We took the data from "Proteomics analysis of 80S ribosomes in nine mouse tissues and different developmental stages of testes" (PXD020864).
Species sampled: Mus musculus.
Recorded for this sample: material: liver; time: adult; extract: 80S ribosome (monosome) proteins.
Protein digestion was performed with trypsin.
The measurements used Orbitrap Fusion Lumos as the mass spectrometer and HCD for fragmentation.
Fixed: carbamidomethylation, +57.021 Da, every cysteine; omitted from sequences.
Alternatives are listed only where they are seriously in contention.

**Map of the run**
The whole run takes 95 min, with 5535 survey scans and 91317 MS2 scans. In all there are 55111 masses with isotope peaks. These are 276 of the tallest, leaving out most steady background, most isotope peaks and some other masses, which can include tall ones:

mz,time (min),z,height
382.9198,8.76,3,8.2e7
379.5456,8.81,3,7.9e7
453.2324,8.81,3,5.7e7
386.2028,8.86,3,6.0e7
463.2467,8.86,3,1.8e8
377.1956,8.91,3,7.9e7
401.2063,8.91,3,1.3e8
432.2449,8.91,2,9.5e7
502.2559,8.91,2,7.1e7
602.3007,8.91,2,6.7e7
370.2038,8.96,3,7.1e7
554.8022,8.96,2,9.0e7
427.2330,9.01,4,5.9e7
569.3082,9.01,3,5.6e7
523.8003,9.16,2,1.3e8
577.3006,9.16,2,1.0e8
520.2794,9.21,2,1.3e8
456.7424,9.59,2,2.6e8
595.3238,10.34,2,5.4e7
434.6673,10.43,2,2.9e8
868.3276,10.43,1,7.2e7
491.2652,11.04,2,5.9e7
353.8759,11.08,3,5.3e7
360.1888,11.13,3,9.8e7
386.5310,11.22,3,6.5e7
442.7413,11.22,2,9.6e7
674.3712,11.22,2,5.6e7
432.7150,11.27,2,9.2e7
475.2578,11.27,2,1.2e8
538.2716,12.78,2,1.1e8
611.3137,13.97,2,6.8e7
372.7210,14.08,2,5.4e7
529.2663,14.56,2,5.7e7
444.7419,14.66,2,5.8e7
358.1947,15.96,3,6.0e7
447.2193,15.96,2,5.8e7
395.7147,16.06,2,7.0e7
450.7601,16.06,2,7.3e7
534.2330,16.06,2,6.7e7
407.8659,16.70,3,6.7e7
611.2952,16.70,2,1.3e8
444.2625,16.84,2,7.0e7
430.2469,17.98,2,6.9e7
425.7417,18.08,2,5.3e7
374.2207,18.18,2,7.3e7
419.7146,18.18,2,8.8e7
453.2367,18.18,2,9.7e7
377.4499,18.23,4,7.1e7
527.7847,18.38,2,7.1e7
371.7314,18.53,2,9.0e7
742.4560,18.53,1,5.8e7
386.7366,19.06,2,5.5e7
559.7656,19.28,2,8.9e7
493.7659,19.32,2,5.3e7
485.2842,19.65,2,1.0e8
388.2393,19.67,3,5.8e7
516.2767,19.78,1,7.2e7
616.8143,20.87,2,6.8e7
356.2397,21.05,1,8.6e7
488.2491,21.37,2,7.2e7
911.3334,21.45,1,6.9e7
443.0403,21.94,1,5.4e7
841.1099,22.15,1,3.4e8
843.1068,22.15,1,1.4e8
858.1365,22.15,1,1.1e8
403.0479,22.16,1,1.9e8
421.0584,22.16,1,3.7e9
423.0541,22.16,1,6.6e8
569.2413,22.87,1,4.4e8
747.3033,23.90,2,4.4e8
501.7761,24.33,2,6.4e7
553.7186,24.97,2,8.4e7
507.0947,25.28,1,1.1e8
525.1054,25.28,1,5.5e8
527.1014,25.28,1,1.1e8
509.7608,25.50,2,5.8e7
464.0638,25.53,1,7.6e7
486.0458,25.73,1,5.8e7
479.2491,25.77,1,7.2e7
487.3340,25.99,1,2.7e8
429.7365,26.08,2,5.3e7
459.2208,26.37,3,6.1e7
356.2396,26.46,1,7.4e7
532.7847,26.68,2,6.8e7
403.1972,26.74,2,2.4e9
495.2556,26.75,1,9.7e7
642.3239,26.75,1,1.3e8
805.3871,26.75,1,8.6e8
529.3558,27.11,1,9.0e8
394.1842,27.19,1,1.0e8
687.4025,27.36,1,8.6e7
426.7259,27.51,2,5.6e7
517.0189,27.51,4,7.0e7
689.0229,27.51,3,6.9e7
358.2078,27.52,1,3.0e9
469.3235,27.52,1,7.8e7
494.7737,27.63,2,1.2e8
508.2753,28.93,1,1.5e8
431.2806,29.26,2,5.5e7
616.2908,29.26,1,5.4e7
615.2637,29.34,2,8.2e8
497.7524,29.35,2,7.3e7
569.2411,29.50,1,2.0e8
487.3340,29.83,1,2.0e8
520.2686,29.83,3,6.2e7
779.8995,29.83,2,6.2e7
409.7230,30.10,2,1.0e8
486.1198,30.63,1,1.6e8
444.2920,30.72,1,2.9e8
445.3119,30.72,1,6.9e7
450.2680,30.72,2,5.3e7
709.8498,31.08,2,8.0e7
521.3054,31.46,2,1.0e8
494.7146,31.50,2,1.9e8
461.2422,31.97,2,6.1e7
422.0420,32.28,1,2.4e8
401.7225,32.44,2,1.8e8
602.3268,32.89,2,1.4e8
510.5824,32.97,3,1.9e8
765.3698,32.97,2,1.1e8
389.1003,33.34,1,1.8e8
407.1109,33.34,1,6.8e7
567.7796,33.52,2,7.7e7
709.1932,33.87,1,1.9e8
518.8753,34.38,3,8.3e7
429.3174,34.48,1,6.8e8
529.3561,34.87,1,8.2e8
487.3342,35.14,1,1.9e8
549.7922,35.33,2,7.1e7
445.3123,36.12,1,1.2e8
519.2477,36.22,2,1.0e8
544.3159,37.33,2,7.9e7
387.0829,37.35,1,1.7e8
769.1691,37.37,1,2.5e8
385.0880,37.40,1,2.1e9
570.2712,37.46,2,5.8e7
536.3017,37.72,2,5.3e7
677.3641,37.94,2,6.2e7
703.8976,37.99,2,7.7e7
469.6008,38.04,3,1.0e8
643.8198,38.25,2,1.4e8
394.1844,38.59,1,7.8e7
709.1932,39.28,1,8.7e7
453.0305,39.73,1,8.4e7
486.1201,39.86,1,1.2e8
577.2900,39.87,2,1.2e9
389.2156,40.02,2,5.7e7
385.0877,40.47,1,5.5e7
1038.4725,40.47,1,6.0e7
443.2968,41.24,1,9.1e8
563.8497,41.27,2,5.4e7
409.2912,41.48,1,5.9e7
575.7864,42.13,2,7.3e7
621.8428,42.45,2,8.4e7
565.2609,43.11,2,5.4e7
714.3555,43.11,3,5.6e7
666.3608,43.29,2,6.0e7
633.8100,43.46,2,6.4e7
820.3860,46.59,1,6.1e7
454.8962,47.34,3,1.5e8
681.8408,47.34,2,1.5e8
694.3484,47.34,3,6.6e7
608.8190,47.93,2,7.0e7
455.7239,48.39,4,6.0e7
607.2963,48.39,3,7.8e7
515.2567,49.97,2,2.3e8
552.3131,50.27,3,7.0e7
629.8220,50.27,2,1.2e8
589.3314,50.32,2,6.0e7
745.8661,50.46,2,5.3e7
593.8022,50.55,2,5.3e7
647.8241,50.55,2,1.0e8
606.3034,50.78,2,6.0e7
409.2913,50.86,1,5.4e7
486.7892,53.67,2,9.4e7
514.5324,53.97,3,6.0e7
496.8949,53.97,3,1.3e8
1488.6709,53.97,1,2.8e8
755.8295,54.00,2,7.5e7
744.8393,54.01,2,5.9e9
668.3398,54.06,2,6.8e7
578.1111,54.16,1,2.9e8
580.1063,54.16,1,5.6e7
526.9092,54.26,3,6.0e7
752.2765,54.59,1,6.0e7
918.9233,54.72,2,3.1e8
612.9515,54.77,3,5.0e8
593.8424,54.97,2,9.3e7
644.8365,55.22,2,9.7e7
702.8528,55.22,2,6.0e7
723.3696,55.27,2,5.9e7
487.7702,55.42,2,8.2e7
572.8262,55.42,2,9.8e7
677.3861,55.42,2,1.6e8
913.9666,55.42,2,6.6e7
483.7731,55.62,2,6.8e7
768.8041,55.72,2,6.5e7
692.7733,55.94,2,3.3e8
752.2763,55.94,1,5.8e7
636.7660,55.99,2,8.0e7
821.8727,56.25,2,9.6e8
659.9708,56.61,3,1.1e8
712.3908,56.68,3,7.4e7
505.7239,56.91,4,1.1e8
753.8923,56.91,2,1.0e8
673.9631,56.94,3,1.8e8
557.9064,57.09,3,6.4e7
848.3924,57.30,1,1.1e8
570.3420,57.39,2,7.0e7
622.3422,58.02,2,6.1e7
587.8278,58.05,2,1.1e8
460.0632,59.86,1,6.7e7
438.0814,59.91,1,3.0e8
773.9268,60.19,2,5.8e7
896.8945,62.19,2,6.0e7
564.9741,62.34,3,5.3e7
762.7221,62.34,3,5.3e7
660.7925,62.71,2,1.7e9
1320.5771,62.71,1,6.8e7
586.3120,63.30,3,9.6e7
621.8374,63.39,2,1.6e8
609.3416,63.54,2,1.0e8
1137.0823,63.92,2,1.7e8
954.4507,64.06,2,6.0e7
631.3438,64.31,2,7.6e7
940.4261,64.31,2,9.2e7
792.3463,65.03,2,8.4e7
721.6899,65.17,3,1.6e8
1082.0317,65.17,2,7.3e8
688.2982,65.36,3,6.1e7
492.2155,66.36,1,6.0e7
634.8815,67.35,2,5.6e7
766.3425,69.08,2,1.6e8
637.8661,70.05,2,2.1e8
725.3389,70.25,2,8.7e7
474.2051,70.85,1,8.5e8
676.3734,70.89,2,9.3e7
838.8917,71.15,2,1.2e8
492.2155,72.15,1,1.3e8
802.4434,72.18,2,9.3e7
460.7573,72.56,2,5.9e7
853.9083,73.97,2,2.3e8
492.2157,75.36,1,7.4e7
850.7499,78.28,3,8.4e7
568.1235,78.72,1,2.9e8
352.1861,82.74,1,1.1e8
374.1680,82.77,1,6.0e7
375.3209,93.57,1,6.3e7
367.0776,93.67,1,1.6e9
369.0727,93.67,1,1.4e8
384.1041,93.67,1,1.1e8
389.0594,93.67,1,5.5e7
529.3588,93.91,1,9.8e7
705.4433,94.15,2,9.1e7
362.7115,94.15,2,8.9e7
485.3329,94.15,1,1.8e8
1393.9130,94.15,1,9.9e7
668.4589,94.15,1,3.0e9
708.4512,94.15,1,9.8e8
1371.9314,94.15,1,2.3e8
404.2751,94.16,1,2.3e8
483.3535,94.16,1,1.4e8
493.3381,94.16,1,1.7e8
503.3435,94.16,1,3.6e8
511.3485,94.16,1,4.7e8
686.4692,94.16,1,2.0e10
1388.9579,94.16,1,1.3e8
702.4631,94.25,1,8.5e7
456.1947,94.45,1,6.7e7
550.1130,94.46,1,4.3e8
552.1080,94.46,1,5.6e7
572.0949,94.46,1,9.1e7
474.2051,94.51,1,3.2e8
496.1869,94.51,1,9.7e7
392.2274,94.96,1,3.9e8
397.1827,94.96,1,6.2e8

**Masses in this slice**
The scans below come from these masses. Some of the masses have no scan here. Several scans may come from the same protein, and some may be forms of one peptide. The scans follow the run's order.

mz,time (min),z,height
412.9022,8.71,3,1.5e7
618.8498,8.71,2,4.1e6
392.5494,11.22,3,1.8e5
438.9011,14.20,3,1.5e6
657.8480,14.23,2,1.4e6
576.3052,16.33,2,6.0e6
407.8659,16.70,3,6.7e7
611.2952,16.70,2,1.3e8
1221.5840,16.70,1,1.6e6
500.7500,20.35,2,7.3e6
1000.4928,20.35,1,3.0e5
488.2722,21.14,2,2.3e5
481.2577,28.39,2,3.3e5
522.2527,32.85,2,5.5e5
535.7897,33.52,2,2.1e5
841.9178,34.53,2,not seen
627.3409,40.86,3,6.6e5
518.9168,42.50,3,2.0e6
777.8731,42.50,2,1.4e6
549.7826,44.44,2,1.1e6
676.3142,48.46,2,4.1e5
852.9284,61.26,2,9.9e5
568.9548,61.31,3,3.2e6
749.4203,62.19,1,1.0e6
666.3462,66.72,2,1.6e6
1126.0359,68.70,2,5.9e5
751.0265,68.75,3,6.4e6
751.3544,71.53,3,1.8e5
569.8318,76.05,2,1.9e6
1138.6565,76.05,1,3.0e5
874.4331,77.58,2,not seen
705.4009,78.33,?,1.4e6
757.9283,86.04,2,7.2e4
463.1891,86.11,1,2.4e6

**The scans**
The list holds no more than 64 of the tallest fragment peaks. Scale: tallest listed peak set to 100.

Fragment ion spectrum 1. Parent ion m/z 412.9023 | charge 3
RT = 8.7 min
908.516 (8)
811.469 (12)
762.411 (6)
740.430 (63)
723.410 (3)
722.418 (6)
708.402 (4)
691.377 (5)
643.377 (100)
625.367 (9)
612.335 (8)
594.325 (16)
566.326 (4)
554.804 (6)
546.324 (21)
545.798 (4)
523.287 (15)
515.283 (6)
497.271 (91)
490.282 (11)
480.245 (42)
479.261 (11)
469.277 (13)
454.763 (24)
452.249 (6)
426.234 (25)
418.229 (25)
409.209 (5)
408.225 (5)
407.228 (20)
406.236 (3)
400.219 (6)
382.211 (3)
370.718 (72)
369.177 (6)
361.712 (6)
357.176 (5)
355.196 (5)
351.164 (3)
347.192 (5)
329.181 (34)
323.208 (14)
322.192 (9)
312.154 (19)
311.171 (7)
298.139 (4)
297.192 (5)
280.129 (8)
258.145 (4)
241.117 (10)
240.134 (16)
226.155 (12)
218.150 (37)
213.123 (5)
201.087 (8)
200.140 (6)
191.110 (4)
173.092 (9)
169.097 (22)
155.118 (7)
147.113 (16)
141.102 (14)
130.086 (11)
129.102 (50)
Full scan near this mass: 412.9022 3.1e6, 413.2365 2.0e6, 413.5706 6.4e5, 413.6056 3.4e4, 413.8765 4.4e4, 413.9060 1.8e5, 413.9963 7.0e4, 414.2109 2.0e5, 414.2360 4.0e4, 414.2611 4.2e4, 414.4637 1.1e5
Peptide call: KEAPAPPKAEAK (0.99)
What each peak is: y1-H2O at 129.102, y1-NH3 at 130.086, internal-AP-CO at 141.102, y1 at 147.113, internal-AP at 169.097, internal-EA-CO at 173.092, y2-H2O at 200.140, internal-EA at 201.087, y2 at 218.150, internal-PK at 226.155, b2-H2O at 240.134, b2-NH3 at 241.117, b2 at 258.145, internal-EAP-H2O at 280.129, internal-PKA at 297.192, internal-EAP at 298.139, b3-H2O at 311.171, b3-NH3 at 312.154, y6^2 at 322.192, internal-PPK at 323.208, b3 at 329.181, y3 at 347.192, y7-H2O^2 at 361.712, internal-EAPA at 369.177, y7^2 at 370.718, y4-H2O at 400.219, y8^2 at 406.236, prec-NH3^3 at 407.228, b4-H2O at 408.225, b4-NH3 at 409.209, y4 at 418.229, b4 at 426.234, y9^2 at 454.763, a5 at 469.277, b5-H2O at 479.261, b5-NH3 at 480.245, y10^2 at 490.282, b5 at 497.271, internal-PPKAE at 523.287, b11^2 at 545.798, y5 at 546.324, y11^2 at 554.804, a6 at 566.326, b6 at 594.325, y6-H2O at 625.367, y6 at 643.377, b7 at 691.377, y7-H2O at 722.418, y7 at 740.430, y8 at 811.469, y9 at 908.516

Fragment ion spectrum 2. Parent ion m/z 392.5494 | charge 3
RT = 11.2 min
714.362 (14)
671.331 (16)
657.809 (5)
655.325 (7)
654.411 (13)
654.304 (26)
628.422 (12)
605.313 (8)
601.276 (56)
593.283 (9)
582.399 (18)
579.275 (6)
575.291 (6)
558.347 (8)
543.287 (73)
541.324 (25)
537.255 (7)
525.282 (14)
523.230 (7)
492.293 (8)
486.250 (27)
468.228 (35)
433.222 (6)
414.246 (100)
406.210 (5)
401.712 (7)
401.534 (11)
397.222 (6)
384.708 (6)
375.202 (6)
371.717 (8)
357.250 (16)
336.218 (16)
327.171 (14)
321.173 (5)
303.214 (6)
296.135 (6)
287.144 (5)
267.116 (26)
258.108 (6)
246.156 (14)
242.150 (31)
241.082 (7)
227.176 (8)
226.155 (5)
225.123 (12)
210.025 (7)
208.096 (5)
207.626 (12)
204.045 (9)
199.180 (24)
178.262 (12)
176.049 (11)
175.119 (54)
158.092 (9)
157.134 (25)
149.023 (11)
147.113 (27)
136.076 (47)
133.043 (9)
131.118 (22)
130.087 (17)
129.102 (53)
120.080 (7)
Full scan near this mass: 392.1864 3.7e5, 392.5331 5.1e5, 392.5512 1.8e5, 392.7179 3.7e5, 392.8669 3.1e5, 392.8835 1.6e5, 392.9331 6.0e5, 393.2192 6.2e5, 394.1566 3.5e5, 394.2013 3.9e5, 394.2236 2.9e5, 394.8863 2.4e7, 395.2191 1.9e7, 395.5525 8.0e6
Peptide call: (+43.01)-VDLETLMALK (0.35); or EQKM(+15.99)RIQAR (0.15); or something else (0.50)
The evidence is split between these peptides.
What each peak is, taking the likeliest candidate: y1-H2O at 129.102, y1-NH3 at 130.087, y1 at 147.113, b2 at 258.108, b5 at 601.276, b6 at 714.362

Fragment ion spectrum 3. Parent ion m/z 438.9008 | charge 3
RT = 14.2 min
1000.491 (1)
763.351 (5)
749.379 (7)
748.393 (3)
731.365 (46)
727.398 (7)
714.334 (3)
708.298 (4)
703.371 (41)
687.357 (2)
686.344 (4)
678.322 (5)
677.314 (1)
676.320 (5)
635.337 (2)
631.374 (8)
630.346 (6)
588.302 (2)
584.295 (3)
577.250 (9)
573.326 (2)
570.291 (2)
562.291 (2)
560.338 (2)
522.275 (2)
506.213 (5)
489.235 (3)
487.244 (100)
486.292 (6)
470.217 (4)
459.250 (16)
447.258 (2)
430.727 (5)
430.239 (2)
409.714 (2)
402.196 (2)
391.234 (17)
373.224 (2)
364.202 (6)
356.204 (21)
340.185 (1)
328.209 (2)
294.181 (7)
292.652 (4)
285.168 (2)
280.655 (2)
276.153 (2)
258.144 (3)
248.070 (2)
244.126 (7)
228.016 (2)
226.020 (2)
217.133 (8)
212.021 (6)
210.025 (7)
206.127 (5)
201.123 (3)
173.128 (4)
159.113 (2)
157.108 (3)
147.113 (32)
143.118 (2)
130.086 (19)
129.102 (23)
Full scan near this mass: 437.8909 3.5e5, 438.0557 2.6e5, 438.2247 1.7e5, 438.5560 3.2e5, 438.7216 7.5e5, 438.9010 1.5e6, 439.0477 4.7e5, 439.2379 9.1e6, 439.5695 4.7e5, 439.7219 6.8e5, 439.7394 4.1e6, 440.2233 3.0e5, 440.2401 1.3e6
Peptide call: VSKDASPGSPLEK (0.99)
What each peak is: y1-H2O at 129.102, y1-NH3 at 130.086, y1 at 147.113, a2 at 159.113, y2-H2O at 258.144, y2 at 276.153, y7^2 at 364.202, y4 at 486.292, b6-H2O at 570.291, y5 at 573.326, b6 at 588.302, y6 at 630.346, y7 at 727.398, y10 at 1000.491
Likely also present: RQAMPFK, charge 2, m/z 439.24; its peaks: b2 at 285.168, y2 at 294.181, b3 at 356.204, y3 at 391.234, b4 at 487.244, y4 at 522.275, b5 at 584.295, b6 at 731.365

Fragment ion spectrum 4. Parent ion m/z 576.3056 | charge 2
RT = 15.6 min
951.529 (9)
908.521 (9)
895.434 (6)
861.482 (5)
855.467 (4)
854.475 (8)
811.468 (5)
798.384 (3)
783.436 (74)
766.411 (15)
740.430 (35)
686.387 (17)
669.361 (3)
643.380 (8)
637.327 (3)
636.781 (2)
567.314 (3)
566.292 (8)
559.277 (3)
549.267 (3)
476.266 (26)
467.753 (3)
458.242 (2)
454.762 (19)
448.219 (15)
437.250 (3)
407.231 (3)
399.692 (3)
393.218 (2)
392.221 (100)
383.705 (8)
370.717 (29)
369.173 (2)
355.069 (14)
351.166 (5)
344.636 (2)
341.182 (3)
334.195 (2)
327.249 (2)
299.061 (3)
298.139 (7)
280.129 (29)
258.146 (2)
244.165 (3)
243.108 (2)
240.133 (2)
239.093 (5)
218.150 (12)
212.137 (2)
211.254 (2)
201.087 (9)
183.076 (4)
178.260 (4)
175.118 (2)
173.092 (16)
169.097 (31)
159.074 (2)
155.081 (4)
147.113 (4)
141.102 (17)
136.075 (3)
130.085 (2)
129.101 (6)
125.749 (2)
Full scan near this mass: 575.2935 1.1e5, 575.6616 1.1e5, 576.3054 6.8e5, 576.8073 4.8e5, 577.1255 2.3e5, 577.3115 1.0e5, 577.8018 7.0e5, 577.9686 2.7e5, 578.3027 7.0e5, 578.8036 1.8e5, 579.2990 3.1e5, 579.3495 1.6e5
Peptide call: EAPAPPK(+43.01)AEAK (0.90)
What each peak is: y1-H2O at 129.101, y1-NH3 at 130.085, internal-AP-CO at 141.102, y1 at 147.113, internal-AP at 169.097, a2 at 173.092, b2-H2O at 183.076, b2 at 201.087, y2 at 218.150, internal-APA at 240.133, b3-H2O at 280.129, b3 at 298.139, a4 at 341.182, b4-H2O at 351.166, b4 at 369.173, y7-NH3^2 at 383.705, y7^2 at 392.221, internal-APPK(+43.01) at 437.250, b5-H2O at 448.219, y9-NH3^2 at 467.753, y9^2 at 476.266, internal-PPK(+43.01)AE at 566.292, internal-PPK(+43.01)AEA at 637.327, y6-NH3 at 669.361, y6 at 686.387, y7-NH3 at 766.411, y7 at 783.436, y8 at 854.475, y9 at 951.529

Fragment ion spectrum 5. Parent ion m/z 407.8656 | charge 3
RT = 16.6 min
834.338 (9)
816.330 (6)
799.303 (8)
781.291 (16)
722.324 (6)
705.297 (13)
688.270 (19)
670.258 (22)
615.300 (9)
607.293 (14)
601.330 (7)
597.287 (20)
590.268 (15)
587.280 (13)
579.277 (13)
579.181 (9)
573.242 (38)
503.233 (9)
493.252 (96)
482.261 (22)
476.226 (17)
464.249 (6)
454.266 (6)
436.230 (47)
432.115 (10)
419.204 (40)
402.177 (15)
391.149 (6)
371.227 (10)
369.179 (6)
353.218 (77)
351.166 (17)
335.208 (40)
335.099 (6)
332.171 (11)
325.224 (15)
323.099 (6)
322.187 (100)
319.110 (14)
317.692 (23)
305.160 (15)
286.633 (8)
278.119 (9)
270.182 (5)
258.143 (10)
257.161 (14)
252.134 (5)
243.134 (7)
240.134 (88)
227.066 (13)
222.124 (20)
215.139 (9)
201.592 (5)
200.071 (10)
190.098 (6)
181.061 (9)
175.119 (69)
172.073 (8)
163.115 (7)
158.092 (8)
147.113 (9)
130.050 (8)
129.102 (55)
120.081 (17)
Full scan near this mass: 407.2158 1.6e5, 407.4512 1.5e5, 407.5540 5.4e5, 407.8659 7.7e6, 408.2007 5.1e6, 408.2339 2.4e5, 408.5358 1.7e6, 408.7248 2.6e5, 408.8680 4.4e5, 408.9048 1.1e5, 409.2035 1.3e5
Peptide call: EKIEDNGNFR (0.99)
What each peak is: F immonium at 120.081, y1-NH3 at 158.092, internal-NG at 172.073, y1 at 175.119, internal-IE-CO at 215.139, b2-H2O at 240.134, internal-IE at 243.134, b2 at 258.143, y2-NH3 at 305.160, y2 at 322.187, b3-H2O at 353.218, b3 at 371.227, y3-NH3 at 419.204, y3 at 436.230, y4-NH3 at 476.226, b4-H2O at 482.261, y4 at 493.252, y5-NH3 at 590.268, b5-H2O at 597.287, y5 at 607.293, b5 at 615.300, y6-NH3 at 705.297, y6 at 722.324, y7-NH3 at 834.338

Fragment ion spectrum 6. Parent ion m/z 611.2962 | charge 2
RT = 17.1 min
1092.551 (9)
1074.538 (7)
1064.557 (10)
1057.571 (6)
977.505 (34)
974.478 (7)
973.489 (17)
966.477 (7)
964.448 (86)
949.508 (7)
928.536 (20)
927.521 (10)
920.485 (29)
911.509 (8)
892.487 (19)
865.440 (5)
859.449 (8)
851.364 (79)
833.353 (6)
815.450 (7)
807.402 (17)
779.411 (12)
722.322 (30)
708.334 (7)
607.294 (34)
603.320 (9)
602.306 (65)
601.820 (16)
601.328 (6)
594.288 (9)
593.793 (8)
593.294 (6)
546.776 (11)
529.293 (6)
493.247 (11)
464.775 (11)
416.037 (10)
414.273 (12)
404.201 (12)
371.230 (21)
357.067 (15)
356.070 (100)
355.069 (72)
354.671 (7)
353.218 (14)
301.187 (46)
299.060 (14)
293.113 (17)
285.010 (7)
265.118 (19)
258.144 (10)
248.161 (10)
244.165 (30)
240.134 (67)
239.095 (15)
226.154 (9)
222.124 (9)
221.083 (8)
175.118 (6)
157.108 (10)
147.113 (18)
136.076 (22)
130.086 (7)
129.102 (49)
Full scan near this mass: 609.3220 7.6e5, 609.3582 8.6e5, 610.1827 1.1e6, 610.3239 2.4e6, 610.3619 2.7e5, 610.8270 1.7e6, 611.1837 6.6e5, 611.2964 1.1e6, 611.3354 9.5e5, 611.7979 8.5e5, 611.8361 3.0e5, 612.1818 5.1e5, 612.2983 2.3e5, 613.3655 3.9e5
Same neutral mass as scan 5, at another charge. The peaks in common include that scan's b2, b3, y1, y4, y5 and y6.
Peptide call: EKIEDNGNFR (0.99)
What each peak is: y1-H2O at 157.108, y1 at 175.118, b2-H2O at 240.134, b2 at 258.144, b3-H2O at 353.218, b3 at 371.230, y4 at 493.247, y9^2 at 546.776, y5 at 607.294, y6 at 722.322, y7-H2O at 833.353, y7 at 851.364, y8 at 964.448, y9-H2O at 1074.538, y9 at 1092.551

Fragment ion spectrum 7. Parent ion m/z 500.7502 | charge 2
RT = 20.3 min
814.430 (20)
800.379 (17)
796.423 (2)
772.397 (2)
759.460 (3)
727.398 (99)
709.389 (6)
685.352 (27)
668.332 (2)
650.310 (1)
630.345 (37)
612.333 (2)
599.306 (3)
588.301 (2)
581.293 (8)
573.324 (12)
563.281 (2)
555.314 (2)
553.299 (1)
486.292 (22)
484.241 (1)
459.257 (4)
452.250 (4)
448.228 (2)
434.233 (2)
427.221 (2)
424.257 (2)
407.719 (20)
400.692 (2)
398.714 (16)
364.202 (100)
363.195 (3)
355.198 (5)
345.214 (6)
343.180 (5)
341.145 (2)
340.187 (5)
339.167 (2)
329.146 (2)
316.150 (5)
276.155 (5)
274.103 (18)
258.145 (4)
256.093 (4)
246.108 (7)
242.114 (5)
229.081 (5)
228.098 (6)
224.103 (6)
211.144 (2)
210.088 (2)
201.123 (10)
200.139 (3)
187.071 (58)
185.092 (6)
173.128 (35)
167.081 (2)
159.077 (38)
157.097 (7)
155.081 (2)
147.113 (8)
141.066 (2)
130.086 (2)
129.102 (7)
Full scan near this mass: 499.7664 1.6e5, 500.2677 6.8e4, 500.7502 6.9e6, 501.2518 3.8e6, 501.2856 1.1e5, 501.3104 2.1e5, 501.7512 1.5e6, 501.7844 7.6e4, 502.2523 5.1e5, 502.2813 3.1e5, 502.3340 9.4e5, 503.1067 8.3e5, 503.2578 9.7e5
Against scan 3, the neutral mass is about 314.19 Da lighter. Shared peaks include that scan's y1, y2, y4, y5, y6, y7 and y7^2. Shifted by that mass: that scan's b6 to 274.103 (b3 here).
Peptide call: DASPGSPLEK (0.99)
What each peak is: y1-H2O at 129.102, y1-NH3 at 130.086, y1 at 147.113, internal-PG at 155.081, internal-SP-CO at 157.097, a2 at 159.077, internal-SP-H2O at 167.081, internal-SP at 185.092, b2 at 187.071, internal-PL at 211.144, internal-SPG-H2O at 224.103, internal-SPG at 242.114, a3 at 246.108, b3-H2O at 256.093, y2-H2O at 258.145, b3 at 274.103, y2 at 276.155, internal-SPGS at 329.146, internal-PGSP at 339.167, internal-PLE at 340.187, y7-H2O^2 at 355.198, y7^2 at 364.202, y8-H2O^2 at 398.714, y8^2 at 407.719, internal-SPLE at 427.221, y9-H2O^2 at 434.233, internal-PGSPL at 452.250, y4 at 486.292, y5-H2O at 555.314, y5 at 573.324, internal-PGSPLE at 581.293, y6-H2O at 612.333, y6 at 630.345, y7-H2O at 709.389, y7 at 727.398, y8-H2O at 796.423, y8 at 814.430

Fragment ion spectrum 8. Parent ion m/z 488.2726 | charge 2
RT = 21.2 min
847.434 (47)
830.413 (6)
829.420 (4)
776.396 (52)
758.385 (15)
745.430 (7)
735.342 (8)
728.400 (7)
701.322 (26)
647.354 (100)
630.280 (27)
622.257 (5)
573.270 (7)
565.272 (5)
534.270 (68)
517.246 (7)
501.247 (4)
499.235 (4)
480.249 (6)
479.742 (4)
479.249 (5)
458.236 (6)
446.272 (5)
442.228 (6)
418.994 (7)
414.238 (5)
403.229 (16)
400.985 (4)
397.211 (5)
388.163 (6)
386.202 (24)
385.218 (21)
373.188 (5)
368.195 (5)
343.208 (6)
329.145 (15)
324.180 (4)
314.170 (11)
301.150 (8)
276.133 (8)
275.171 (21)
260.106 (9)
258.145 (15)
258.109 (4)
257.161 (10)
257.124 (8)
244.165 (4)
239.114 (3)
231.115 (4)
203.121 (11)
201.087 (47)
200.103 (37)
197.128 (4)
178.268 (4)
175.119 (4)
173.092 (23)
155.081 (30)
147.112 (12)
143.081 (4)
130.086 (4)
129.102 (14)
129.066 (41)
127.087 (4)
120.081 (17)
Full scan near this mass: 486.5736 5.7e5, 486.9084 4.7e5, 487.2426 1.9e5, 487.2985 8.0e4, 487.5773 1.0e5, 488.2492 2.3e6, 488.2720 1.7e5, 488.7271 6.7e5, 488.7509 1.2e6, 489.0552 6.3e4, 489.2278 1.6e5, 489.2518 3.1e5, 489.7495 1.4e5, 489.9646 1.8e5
Peptide call: no peptide assigned

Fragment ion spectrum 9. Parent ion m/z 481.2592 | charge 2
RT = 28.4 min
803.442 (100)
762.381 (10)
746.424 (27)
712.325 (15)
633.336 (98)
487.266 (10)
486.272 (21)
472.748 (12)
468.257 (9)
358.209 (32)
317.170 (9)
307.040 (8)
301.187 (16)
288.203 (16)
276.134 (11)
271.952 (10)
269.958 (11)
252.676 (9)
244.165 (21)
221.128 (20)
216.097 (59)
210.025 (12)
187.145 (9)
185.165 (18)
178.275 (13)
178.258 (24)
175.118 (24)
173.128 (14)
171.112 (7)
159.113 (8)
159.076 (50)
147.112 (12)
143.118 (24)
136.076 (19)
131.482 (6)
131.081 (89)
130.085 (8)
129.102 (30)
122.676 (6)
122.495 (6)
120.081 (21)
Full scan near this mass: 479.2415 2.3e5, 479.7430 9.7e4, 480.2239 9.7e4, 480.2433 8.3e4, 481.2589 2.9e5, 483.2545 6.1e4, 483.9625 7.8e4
Peptide call: SAGLFQNPK (0.99)
What each peak is: F immonium at 120.081, y1-H2O at 129.102, y1-NH3 at 130.085, a2 at 131.081, internal-GL-CO at 143.118, y1 at 147.112, b2 at 159.076, internal-GL at 171.112, b3 at 216.097, y2 at 244.165, internal-FQ at 276.134, y5^2 at 317.170, y3 at 358.209, y4-H2O at 468.257, prec-NH3^2 at 472.748, y4 at 486.272, y5 at 633.336, y6 at 746.424, y7 at 803.442

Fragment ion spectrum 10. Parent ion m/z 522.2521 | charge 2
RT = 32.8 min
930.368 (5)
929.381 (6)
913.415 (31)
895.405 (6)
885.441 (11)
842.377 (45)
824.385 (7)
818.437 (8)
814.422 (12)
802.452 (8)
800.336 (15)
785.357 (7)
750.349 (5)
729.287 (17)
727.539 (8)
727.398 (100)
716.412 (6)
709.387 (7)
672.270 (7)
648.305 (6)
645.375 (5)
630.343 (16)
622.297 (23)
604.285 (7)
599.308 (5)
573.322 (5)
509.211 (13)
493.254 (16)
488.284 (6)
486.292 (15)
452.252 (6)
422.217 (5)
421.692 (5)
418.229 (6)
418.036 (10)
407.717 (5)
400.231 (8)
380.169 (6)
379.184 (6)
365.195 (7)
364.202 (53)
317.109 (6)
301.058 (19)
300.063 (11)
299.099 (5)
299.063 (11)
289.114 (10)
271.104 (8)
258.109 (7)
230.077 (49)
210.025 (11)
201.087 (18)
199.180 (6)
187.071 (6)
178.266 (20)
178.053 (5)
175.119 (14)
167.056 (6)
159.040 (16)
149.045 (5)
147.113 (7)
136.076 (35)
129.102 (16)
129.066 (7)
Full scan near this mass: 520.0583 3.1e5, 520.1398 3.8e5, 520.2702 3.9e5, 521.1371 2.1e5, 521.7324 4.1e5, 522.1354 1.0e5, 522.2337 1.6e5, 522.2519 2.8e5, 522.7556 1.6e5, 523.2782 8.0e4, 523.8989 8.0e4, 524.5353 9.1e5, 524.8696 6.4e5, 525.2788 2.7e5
Compared with scan 7, the neutral mass is about 43.00 Da heavier. The peaks in common include scan 7's y1, y4, y5, y6, y7, y7^2, y8 and y8^2. Shifted by that mass: scan 7's b2 to 230.077, b3 to 317.109.
Peptide call: (+43.01)-DASPGSPLEK (0.85); or something else (0.15)
What each peak is: y1-H2O at 129.102, y1 at 147.113, b1 at 159.040, b2 at 230.077, a3 at 289.114, b3-H2O at 299.099, b3 at 317.109, y7^2 at 364.202, y8^2 at 407.717, internal-PGSPL at 452.252, y4 at 486.292, y5 at 573.322, y6 at 630.343, y7-H2O at 709.387, y7 at 727.398, y8 at 814.422

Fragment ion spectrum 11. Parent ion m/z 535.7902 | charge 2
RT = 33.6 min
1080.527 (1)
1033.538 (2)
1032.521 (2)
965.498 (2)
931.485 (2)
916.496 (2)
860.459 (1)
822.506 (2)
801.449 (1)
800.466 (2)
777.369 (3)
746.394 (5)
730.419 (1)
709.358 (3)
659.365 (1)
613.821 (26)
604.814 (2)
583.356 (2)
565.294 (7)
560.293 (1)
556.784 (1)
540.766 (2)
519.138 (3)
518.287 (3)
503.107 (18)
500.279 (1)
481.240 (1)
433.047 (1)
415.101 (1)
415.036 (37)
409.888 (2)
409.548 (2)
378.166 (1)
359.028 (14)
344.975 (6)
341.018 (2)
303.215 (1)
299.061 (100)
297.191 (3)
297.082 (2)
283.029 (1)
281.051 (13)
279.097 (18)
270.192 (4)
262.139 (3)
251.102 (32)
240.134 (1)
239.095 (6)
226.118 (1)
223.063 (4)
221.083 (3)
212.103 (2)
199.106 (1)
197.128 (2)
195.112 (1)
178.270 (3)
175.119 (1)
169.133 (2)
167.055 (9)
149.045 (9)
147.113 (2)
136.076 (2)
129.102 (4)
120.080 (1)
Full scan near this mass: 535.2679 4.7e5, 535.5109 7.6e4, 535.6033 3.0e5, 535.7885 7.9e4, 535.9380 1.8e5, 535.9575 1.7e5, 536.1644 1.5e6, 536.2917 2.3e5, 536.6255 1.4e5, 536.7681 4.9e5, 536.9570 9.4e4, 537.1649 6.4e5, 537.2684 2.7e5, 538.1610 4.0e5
Peptide call: GPGISVHFTR (0.90)
What each peak is: F immonium at 120.080, y1 at 175.119, b3 at 212.103, y4 at 560.293, y5 at 659.365, y6 at 746.394, y8 at 916.496

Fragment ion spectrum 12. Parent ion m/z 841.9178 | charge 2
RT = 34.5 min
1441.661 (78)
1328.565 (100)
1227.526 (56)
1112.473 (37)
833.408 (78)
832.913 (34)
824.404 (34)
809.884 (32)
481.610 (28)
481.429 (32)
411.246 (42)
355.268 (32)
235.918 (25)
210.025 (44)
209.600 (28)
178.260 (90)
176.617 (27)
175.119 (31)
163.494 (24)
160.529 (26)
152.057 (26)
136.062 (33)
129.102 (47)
Peptide call: KLLTDDDLNEDVHR (0.90)
What each peak is: y1 at 175.119, b3 at 355.268, y3 at 411.246, prec-H2O^2 at 832.913, prec-NH3^2 at 833.408, y10 at 1227.526, y11 at 1328.565, y12 at 1441.661

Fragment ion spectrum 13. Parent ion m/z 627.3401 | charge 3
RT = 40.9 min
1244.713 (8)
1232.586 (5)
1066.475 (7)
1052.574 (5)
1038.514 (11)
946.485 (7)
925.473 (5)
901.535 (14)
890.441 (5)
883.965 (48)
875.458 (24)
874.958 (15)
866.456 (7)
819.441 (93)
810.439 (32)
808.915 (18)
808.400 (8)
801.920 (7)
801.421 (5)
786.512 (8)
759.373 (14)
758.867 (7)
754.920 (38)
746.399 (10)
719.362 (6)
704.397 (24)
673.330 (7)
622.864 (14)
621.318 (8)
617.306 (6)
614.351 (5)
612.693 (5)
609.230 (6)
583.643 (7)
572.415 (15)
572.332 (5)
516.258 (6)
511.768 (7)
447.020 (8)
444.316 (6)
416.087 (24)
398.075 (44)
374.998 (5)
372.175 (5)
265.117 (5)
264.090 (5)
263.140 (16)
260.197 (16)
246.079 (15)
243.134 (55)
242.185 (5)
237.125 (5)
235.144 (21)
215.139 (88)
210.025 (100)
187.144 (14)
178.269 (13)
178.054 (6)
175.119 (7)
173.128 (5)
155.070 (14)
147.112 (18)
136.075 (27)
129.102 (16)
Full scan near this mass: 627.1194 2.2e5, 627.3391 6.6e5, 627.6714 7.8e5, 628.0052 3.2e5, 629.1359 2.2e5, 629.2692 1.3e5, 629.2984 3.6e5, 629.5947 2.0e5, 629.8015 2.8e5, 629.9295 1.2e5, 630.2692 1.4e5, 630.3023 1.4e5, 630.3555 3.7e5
Peptide call: LEETYTNKDVDKALLK (0.99)
What each peak is: y1-H2O at 129.102, Y immonium at 136.075, y1 at 147.112, y3^2 at 187.144, a2 at 215.139, internal-TY-CO at 237.125, y2-H2O at 242.185, b2 at 243.134, y2 at 260.197, internal-TY at 265.117, b3 at 372.175, y4 at 444.316, y10^2 at 572.332, y5 at 572.415, y11-NH3^2 at 614.351, y11^2 at 622.864, y12^2 at 704.397, y13-NH3^2 at 746.399, y13^2 at 754.920, y7 at 786.512, y14-H2O^2 at 810.439, y14^2 at 819.441, y15-H2O^2 at 874.958, y15-NH3^2 at 875.458, y15^2 at 883.965, y8 at 901.535, y11 at 1244.713

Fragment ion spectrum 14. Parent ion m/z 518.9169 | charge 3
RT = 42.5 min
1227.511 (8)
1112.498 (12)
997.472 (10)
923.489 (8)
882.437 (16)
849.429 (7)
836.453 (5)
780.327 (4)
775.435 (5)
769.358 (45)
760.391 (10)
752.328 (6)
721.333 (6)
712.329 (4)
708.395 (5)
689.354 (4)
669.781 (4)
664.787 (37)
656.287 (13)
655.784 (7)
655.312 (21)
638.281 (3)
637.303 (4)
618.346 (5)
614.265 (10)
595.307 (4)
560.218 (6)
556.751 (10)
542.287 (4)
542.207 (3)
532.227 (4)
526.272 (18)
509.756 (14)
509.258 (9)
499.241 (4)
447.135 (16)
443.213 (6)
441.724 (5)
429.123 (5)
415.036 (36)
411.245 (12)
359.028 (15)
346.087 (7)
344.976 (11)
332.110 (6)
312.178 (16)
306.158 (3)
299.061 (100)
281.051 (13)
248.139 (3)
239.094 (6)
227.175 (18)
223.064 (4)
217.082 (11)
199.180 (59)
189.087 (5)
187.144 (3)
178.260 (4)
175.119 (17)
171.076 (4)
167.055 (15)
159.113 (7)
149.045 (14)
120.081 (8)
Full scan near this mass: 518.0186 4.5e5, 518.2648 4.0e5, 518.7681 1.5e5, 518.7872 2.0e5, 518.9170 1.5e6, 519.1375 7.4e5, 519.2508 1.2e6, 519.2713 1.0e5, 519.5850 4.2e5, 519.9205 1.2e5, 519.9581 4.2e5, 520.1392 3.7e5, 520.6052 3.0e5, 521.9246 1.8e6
Relative to scan 12, the neutral mass is about 128.09 Da lighter. The peaks in common include that scan's y1, y3 and y10. Moved by the same mass: that scan's b3 to 227.175 (b2 here).
Peptide call: LLTDDDLNEDVHR (0.99)
What each peak is: y1 at 175.119, internal-TD-CO at 189.087, a2 at 199.180, internal-TD at 217.082, b2 at 227.175, y2 at 312.178, internal-TDD at 332.110, internal-DDD at 346.087, y3 at 411.245, y7^2 at 441.724, internal-TDDD at 447.135, y8^2 at 499.241, y4 at 526.272, y9^2 at 556.751, y10^2 at 614.265, y5-H2O at 637.303, y5-NH3 at 638.281, y5 at 655.312, y11-H2O^2 at 655.784, y11^2 at 664.787, y12-H2O^2 at 712.329, y12^2 at 721.333, y6-NH3 at 752.328, y6 at 769.358, y7 at 882.437, y8 at 997.472, y9 at 1112.498, y10 at 1227.511

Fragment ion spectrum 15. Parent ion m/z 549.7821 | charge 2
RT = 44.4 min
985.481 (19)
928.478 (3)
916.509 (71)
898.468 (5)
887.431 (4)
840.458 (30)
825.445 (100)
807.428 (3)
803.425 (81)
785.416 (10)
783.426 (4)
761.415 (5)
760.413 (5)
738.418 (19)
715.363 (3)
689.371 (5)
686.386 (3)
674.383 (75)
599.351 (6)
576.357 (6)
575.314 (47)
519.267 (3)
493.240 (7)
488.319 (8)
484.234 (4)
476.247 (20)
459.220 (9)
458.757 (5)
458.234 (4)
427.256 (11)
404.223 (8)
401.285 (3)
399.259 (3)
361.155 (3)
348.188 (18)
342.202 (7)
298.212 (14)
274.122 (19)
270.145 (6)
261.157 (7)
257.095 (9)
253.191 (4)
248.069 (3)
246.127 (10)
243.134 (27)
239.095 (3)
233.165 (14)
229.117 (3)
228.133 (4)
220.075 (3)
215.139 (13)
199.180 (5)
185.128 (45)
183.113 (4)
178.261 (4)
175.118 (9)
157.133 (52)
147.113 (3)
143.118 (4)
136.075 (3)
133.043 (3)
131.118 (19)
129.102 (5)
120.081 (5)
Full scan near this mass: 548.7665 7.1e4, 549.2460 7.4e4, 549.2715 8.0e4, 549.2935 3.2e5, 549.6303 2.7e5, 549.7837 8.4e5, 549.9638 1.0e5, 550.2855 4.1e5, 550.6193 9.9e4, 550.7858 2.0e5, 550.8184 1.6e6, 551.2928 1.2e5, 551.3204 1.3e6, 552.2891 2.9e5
Peptide call: LCSYSSIIR (0.99)
What each peak is: C(cam) immonium at 133.043, Y immonium at 136.075, y1 at 175.118, a2 at 246.127, b2 at 274.122, b3 at 361.155, y3 at 401.285, y7-H2O^2 at 404.223, y8-H2O^2 at 484.234, y4 at 488.319, y8^2 at 493.240, y6 at 738.418, y7-H2O at 807.428, y7 at 825.445, y8 at 985.481

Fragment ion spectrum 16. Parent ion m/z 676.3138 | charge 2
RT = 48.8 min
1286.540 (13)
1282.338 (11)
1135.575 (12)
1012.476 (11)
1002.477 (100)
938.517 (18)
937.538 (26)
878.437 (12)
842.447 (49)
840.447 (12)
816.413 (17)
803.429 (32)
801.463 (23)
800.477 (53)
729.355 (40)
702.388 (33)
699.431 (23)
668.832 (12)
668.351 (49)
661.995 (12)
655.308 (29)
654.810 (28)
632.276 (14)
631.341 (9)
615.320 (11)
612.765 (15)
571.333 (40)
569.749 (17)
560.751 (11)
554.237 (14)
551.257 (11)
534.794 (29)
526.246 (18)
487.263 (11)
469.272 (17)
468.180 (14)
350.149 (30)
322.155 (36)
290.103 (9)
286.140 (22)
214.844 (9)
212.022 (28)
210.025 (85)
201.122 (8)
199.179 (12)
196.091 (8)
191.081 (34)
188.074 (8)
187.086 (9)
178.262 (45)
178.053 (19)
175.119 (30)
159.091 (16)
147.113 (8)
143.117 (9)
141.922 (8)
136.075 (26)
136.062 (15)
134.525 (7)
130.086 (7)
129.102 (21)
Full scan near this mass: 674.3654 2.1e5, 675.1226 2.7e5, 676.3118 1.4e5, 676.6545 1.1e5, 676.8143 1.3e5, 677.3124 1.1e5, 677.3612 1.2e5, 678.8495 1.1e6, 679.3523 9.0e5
Peptide call: YWCLNQSAGPR (0.99)
What each peak is: Y immonium at 136.075, W immonium at 159.091, y1 at 175.119, a2 at 322.155, b2 at 350.149, y5 at 487.263, y6 at 615.320, y8 at 842.447, y9 at 1002.477

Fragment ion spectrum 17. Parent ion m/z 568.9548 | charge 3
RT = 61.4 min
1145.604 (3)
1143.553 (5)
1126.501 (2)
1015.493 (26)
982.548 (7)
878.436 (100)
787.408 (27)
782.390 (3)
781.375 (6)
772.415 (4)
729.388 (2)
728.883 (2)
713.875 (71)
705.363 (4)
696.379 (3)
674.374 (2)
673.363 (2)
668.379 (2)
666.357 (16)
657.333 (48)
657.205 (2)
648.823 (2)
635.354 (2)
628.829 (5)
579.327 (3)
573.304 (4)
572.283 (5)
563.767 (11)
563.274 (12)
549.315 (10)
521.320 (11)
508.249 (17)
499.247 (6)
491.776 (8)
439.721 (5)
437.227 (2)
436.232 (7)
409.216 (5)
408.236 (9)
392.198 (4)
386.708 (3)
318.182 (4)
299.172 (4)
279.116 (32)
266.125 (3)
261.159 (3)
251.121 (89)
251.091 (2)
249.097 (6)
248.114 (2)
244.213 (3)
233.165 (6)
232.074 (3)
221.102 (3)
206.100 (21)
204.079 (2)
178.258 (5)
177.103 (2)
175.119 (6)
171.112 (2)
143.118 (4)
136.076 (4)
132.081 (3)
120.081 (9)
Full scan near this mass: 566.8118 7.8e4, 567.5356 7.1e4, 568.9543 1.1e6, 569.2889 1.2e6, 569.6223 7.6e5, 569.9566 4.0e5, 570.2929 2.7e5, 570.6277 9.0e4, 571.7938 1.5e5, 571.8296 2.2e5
Peptide call: MFLGIQHPDSAVSFR (0.99)
What each peak is: F immonium at 120.081, internal-LG-CO at 143.118, internal-LG at 171.112, y1 at 175.119, internal-FL-CO at 233.165, a2 at 251.121, internal-FL at 261.159, internal-QH at 266.125, b2 at 279.116, internal-GIQ at 299.172, internal-FLG at 318.182, b3 at 392.198, y3 at 409.216, internal-GIQH at 436.232, y8^2 at 439.721, y9-H2O^2 at 499.247, y9^2 at 508.249, prec-NH3^3 at 563.274, b10^2 at 563.767, y10^2 at 572.283, y5 at 579.327, b12^2 at 648.823, y12^2 at 657.333, y6 at 666.357, y13-NH3^2 at 705.363, y13^2 at 713.875, y14^2 at 787.408, y8 at 878.436, y9 at 1015.493, y10 at 1143.553

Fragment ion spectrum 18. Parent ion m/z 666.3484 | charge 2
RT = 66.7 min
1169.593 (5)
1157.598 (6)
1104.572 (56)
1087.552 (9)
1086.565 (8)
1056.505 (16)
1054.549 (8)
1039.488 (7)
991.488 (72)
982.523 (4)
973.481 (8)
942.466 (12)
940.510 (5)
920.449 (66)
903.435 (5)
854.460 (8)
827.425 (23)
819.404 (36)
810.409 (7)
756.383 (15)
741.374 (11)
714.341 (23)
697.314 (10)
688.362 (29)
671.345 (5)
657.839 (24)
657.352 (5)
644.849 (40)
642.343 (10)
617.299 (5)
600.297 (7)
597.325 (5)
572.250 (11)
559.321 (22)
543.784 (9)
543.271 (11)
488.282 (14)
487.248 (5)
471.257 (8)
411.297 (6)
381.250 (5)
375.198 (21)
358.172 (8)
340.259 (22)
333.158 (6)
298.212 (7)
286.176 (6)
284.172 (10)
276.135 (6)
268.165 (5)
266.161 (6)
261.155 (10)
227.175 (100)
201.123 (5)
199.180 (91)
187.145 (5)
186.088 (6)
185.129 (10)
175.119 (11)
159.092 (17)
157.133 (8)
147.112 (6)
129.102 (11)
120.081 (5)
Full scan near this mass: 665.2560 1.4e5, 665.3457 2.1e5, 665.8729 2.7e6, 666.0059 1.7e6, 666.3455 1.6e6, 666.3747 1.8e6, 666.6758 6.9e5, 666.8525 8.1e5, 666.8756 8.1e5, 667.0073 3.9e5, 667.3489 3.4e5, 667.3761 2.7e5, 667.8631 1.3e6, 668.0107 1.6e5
Peptide call: no confident match
Several fragments fit a peptide of similar m/z: LLLATMEALNGGK, charge 2, m/z 665.87; its peaks: y1 at 147.112, b2 at 227.175, y3 at 261.155, b3 at 340.259, y4 at 375.198, b4 at 411.297, y5 at 488.282, y6 at 559.321, y7 at 688.362, y8 at 819.404, y9 at 920.449, y10 at 991.488, y11 at 1104.572

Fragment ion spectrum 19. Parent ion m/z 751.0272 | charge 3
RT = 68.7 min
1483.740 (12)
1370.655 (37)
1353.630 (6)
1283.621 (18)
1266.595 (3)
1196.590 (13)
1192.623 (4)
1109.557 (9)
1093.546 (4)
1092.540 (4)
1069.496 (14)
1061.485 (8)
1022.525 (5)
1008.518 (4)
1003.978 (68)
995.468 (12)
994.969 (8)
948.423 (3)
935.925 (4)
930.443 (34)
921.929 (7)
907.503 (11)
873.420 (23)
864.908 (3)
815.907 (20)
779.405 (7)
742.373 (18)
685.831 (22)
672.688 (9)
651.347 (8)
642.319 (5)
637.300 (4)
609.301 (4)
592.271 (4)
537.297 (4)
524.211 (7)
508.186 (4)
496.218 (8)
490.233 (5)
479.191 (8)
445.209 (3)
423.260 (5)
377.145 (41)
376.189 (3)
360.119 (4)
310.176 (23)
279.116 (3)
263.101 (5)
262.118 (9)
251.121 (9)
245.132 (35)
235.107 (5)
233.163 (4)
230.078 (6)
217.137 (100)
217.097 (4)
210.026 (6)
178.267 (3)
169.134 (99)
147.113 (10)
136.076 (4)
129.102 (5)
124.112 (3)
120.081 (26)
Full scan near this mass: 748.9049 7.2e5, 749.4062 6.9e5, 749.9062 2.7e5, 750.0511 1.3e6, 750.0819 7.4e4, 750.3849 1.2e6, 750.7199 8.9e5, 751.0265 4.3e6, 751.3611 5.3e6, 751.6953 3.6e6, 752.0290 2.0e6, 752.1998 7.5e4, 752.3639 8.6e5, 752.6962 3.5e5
Peptide call: LMFNDFLSSSSDKQNNLYK (0.99)
What each peak is: F immonium at 120.081, y1-H2O at 129.102, Y immonium at 136.076, y1 at 147.113, a2 at 217.137, internal-ND at 230.078, internal-DF-CO at 235.107, b2 at 245.132, internal-MF-CO at 251.121, internal-FN at 262.118, internal-DF at 263.101, internal-MF at 279.116, y2 at 310.176, internal-DFL at 376.189, internal-FND at 377.145, y3 at 423.260, internal-NDFL at 490.233, internal-MFND at 508.186, internal-FNDF at 524.211, y11^2 at 642.319, y5 at 651.347, y12^2 at 685.831, y13^2 at 742.373, y6 at 779.405, y14^2 at 815.907, y15-NH3^2 at 864.908, y15^2 at 873.420, y7 at 907.503, y16-NH3^2 at 921.929, y16^2 at 930.443, y17-H2O^2 at 994.969, y17-NH3^2 at 995.468, y17^2 at 1003.978, y8 at 1022.525, y18^2 at 1069.496, y9-NH3 at 1092.540, y9-NH3 iso1 at 1093.546, y9 at 1109.557, y10 at 1196.590, y11-NH3 at 1266.595, y11 at 1283.621, y12-NH3 at 1353.630, y12 at 1370.655, y13 at 1483.740

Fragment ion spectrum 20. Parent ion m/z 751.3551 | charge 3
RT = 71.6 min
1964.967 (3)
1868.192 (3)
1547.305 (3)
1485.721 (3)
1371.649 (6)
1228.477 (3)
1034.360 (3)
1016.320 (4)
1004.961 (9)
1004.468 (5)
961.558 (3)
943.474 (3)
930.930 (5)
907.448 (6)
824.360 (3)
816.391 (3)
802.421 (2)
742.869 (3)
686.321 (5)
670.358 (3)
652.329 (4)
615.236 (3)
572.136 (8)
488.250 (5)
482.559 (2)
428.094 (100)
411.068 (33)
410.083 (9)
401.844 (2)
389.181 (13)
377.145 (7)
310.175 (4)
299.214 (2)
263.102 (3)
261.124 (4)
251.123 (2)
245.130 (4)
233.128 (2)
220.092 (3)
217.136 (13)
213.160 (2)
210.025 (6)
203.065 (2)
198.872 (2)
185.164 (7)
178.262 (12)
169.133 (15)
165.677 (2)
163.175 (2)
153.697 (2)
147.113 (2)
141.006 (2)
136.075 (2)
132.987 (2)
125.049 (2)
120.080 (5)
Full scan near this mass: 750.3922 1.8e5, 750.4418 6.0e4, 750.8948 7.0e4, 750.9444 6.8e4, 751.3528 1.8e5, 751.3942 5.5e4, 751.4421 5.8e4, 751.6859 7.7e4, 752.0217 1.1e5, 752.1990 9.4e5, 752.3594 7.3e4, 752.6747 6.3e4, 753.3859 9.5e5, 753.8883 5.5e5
Peptide call: LMFNDFLSSSSDKQN(+0.98)NLYK (0.45); or LMFNDFLSSSSDKQNN(+0.98)LYK (0.40); or something else (0.15)
These differ only in where the modification sits.
What each peak is, taking the likeliest candidate: F immonium at 120.080, Y immonium at 136.075, y1 at 147.113, a2 at 217.136, b2 at 245.130, y2 at 310.175, y5 at 652.329, y12^2 at 686.321, y13^2 at 742.869, y14^2 at 816.391, y16^2 at 930.930, y17^2 at 1004.468, y17^2 iso1 at 1004.961, y12 at 1371.649

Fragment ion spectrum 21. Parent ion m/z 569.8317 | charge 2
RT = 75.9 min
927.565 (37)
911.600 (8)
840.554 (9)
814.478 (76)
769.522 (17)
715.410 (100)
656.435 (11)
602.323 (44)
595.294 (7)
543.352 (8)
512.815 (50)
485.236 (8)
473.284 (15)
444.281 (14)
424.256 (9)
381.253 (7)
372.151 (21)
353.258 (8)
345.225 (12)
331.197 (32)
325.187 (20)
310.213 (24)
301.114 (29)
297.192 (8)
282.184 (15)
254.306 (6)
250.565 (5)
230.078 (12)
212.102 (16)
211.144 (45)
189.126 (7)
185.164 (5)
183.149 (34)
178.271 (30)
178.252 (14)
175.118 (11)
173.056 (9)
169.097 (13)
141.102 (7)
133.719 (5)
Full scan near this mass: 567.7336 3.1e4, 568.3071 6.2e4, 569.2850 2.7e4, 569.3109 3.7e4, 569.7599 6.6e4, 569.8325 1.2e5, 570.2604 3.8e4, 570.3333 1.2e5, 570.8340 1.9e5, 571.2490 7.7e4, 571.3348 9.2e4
Peptide call: (+43.01)-APLVLEQGLR (0.85); or something else (0.15)
What each peak is: y1 at 175.118, internal-PL-CO at 183.149, internal-PL at 211.144, b2 at 212.102, a3 at 297.192, internal-PLV at 310.213, b3 at 325.187, y3 at 345.225, b4 at 424.256, y4 at 473.284, y9^2 at 512.815, y5 at 602.323, y6 at 715.410, y7 at 814.478, y8 at 927.565

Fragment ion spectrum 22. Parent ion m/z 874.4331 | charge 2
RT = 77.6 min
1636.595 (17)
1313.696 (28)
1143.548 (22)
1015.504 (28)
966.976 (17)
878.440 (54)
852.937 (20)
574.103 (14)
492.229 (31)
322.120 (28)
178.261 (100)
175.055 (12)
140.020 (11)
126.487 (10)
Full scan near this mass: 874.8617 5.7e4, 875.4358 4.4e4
Peptide call: (+43.01)-MFLGIQHPDSAVSFR (0.40); or something else (0.60)
What each peak is: b1 at 175.055, b2 at 322.120, b4 at 492.229, y8 at 878.440, y9 at 1015.504, y10 at 1143.548

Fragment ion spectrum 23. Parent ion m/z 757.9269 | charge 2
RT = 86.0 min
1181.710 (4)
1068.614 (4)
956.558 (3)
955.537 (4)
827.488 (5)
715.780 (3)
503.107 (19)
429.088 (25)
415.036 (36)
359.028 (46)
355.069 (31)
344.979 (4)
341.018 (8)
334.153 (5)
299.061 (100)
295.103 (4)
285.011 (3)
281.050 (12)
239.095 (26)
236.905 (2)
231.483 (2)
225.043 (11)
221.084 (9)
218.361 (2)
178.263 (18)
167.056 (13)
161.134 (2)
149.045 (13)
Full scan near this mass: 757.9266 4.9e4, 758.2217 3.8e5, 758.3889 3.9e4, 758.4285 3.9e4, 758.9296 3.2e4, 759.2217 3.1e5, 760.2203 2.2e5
Peptide call: WFLLQTLINNPR (0.90)
What each peak is: b2 at 334.153, y7 at 827.488, y8 at 955.537, y9 at 1068.614, y10 at 1181.710

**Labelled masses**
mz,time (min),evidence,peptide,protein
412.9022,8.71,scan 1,KEAPAPPKAEAK,Rpl23a
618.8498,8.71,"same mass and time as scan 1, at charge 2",KEAPAPPKAEAK,Rpl23a
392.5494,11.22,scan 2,(+43.01)-VDLETLMALK (only a guess),"Fstl4, if the peptide is right"
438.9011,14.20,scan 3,VSKDASPGSPLEK,Hmgcs2
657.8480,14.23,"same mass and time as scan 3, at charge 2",VSKDASPGSPLEK,Hmgcs2
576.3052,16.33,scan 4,EAPAPPK(+43.01)AEAK,Rpl23a
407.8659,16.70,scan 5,EKIEDNGNFR,Mup11 (or a close relative)
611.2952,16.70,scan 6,EKIEDNGNFR,Mup11 (or a close relative)
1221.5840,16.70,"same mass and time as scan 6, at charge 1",EKIEDNGNFR,Mup11 (or a close relative)
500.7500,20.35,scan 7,DASPGSPLEK,Hmgcs2
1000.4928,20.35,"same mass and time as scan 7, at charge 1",DASPGSPLEK,Hmgcs2
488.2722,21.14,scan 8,unknown,-
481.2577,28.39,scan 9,SAGLFQNPK,Ccs
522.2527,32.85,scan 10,(+43.01)-DASPGSPLEK,Hmgcs2
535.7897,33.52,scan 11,GPGISVHFTR,Cyp7b1
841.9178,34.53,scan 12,KLLTDDDLNEDVHR,Cyp7b1
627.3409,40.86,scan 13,LEETYTNKDVDKALLK,Hmgcs2
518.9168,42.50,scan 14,LLTDDDLNEDVHR,Cyp7b1
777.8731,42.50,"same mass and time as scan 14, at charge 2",LLTDDDLNEDVHR,Cyp7b1
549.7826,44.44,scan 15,LCSYSSIIR,Cyp7b1
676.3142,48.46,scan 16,YWCLNQSAGPR,Stra6l
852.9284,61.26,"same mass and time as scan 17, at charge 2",MFLGIQHPDSAVSFR,Cyp7b1
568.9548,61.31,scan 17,MFLGIQHPDSAVSFR,Cyp7b1
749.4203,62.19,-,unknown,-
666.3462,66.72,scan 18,unknown,-
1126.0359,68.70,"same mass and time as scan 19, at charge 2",LMFNDFLSSSSDKQNNLYK,Hmgcs2
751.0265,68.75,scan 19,LMFNDFLSSSSDKQNNLYK,Hmgcs2
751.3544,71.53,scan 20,LMFNDFLSSSSDKQN(+0.98)NLYK (site uncertain),Hmgcs2
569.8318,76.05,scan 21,(+43.01)-APLVLEQGLR,Hmgcs2
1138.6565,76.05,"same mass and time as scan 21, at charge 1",(+43.01)-APLVLEQGLR,Hmgcs2
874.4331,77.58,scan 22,(+43.01)-MFLGIQHPDSAVSFR (only a guess),"Cyp7b1, if the peptide is right"
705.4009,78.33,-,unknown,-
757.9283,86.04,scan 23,WFLLQTLINNPR,Stra6l
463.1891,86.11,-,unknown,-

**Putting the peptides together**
- Scans 1 and 4: 2 peptides of Large ribosomal subunit protein uL23 (Rpl23a, P62751). These scans cover residues 7-18 of its 156 residues.
- Scans 3, 7, 10, 13, 19, 20 and 21: 5 peptides of Hydroxymethylglutaryl-CoA synthase, mitochondrial (Hmgcs2, P54869). These scans cover residues 222-231, 315-333, 343-358 and 425-437 of its 508 residues.
- Scans 11, 12, 14, 15 and 17: 5 peptides of Cytochrome P450 7B1 (Cyp7b1, Q60991). These scans cover residues 125-138, 332-341, 360-368 and 485-499 of its 507 residues. Scan 22 may belong here too.
- Scans 16 and 23: 2 peptides of Stimulated by retinoic acid gene 6 protein-like (Stra6l, Q9DBN1). These scans cover residues 565-575 and 584-595 of its 621 residues.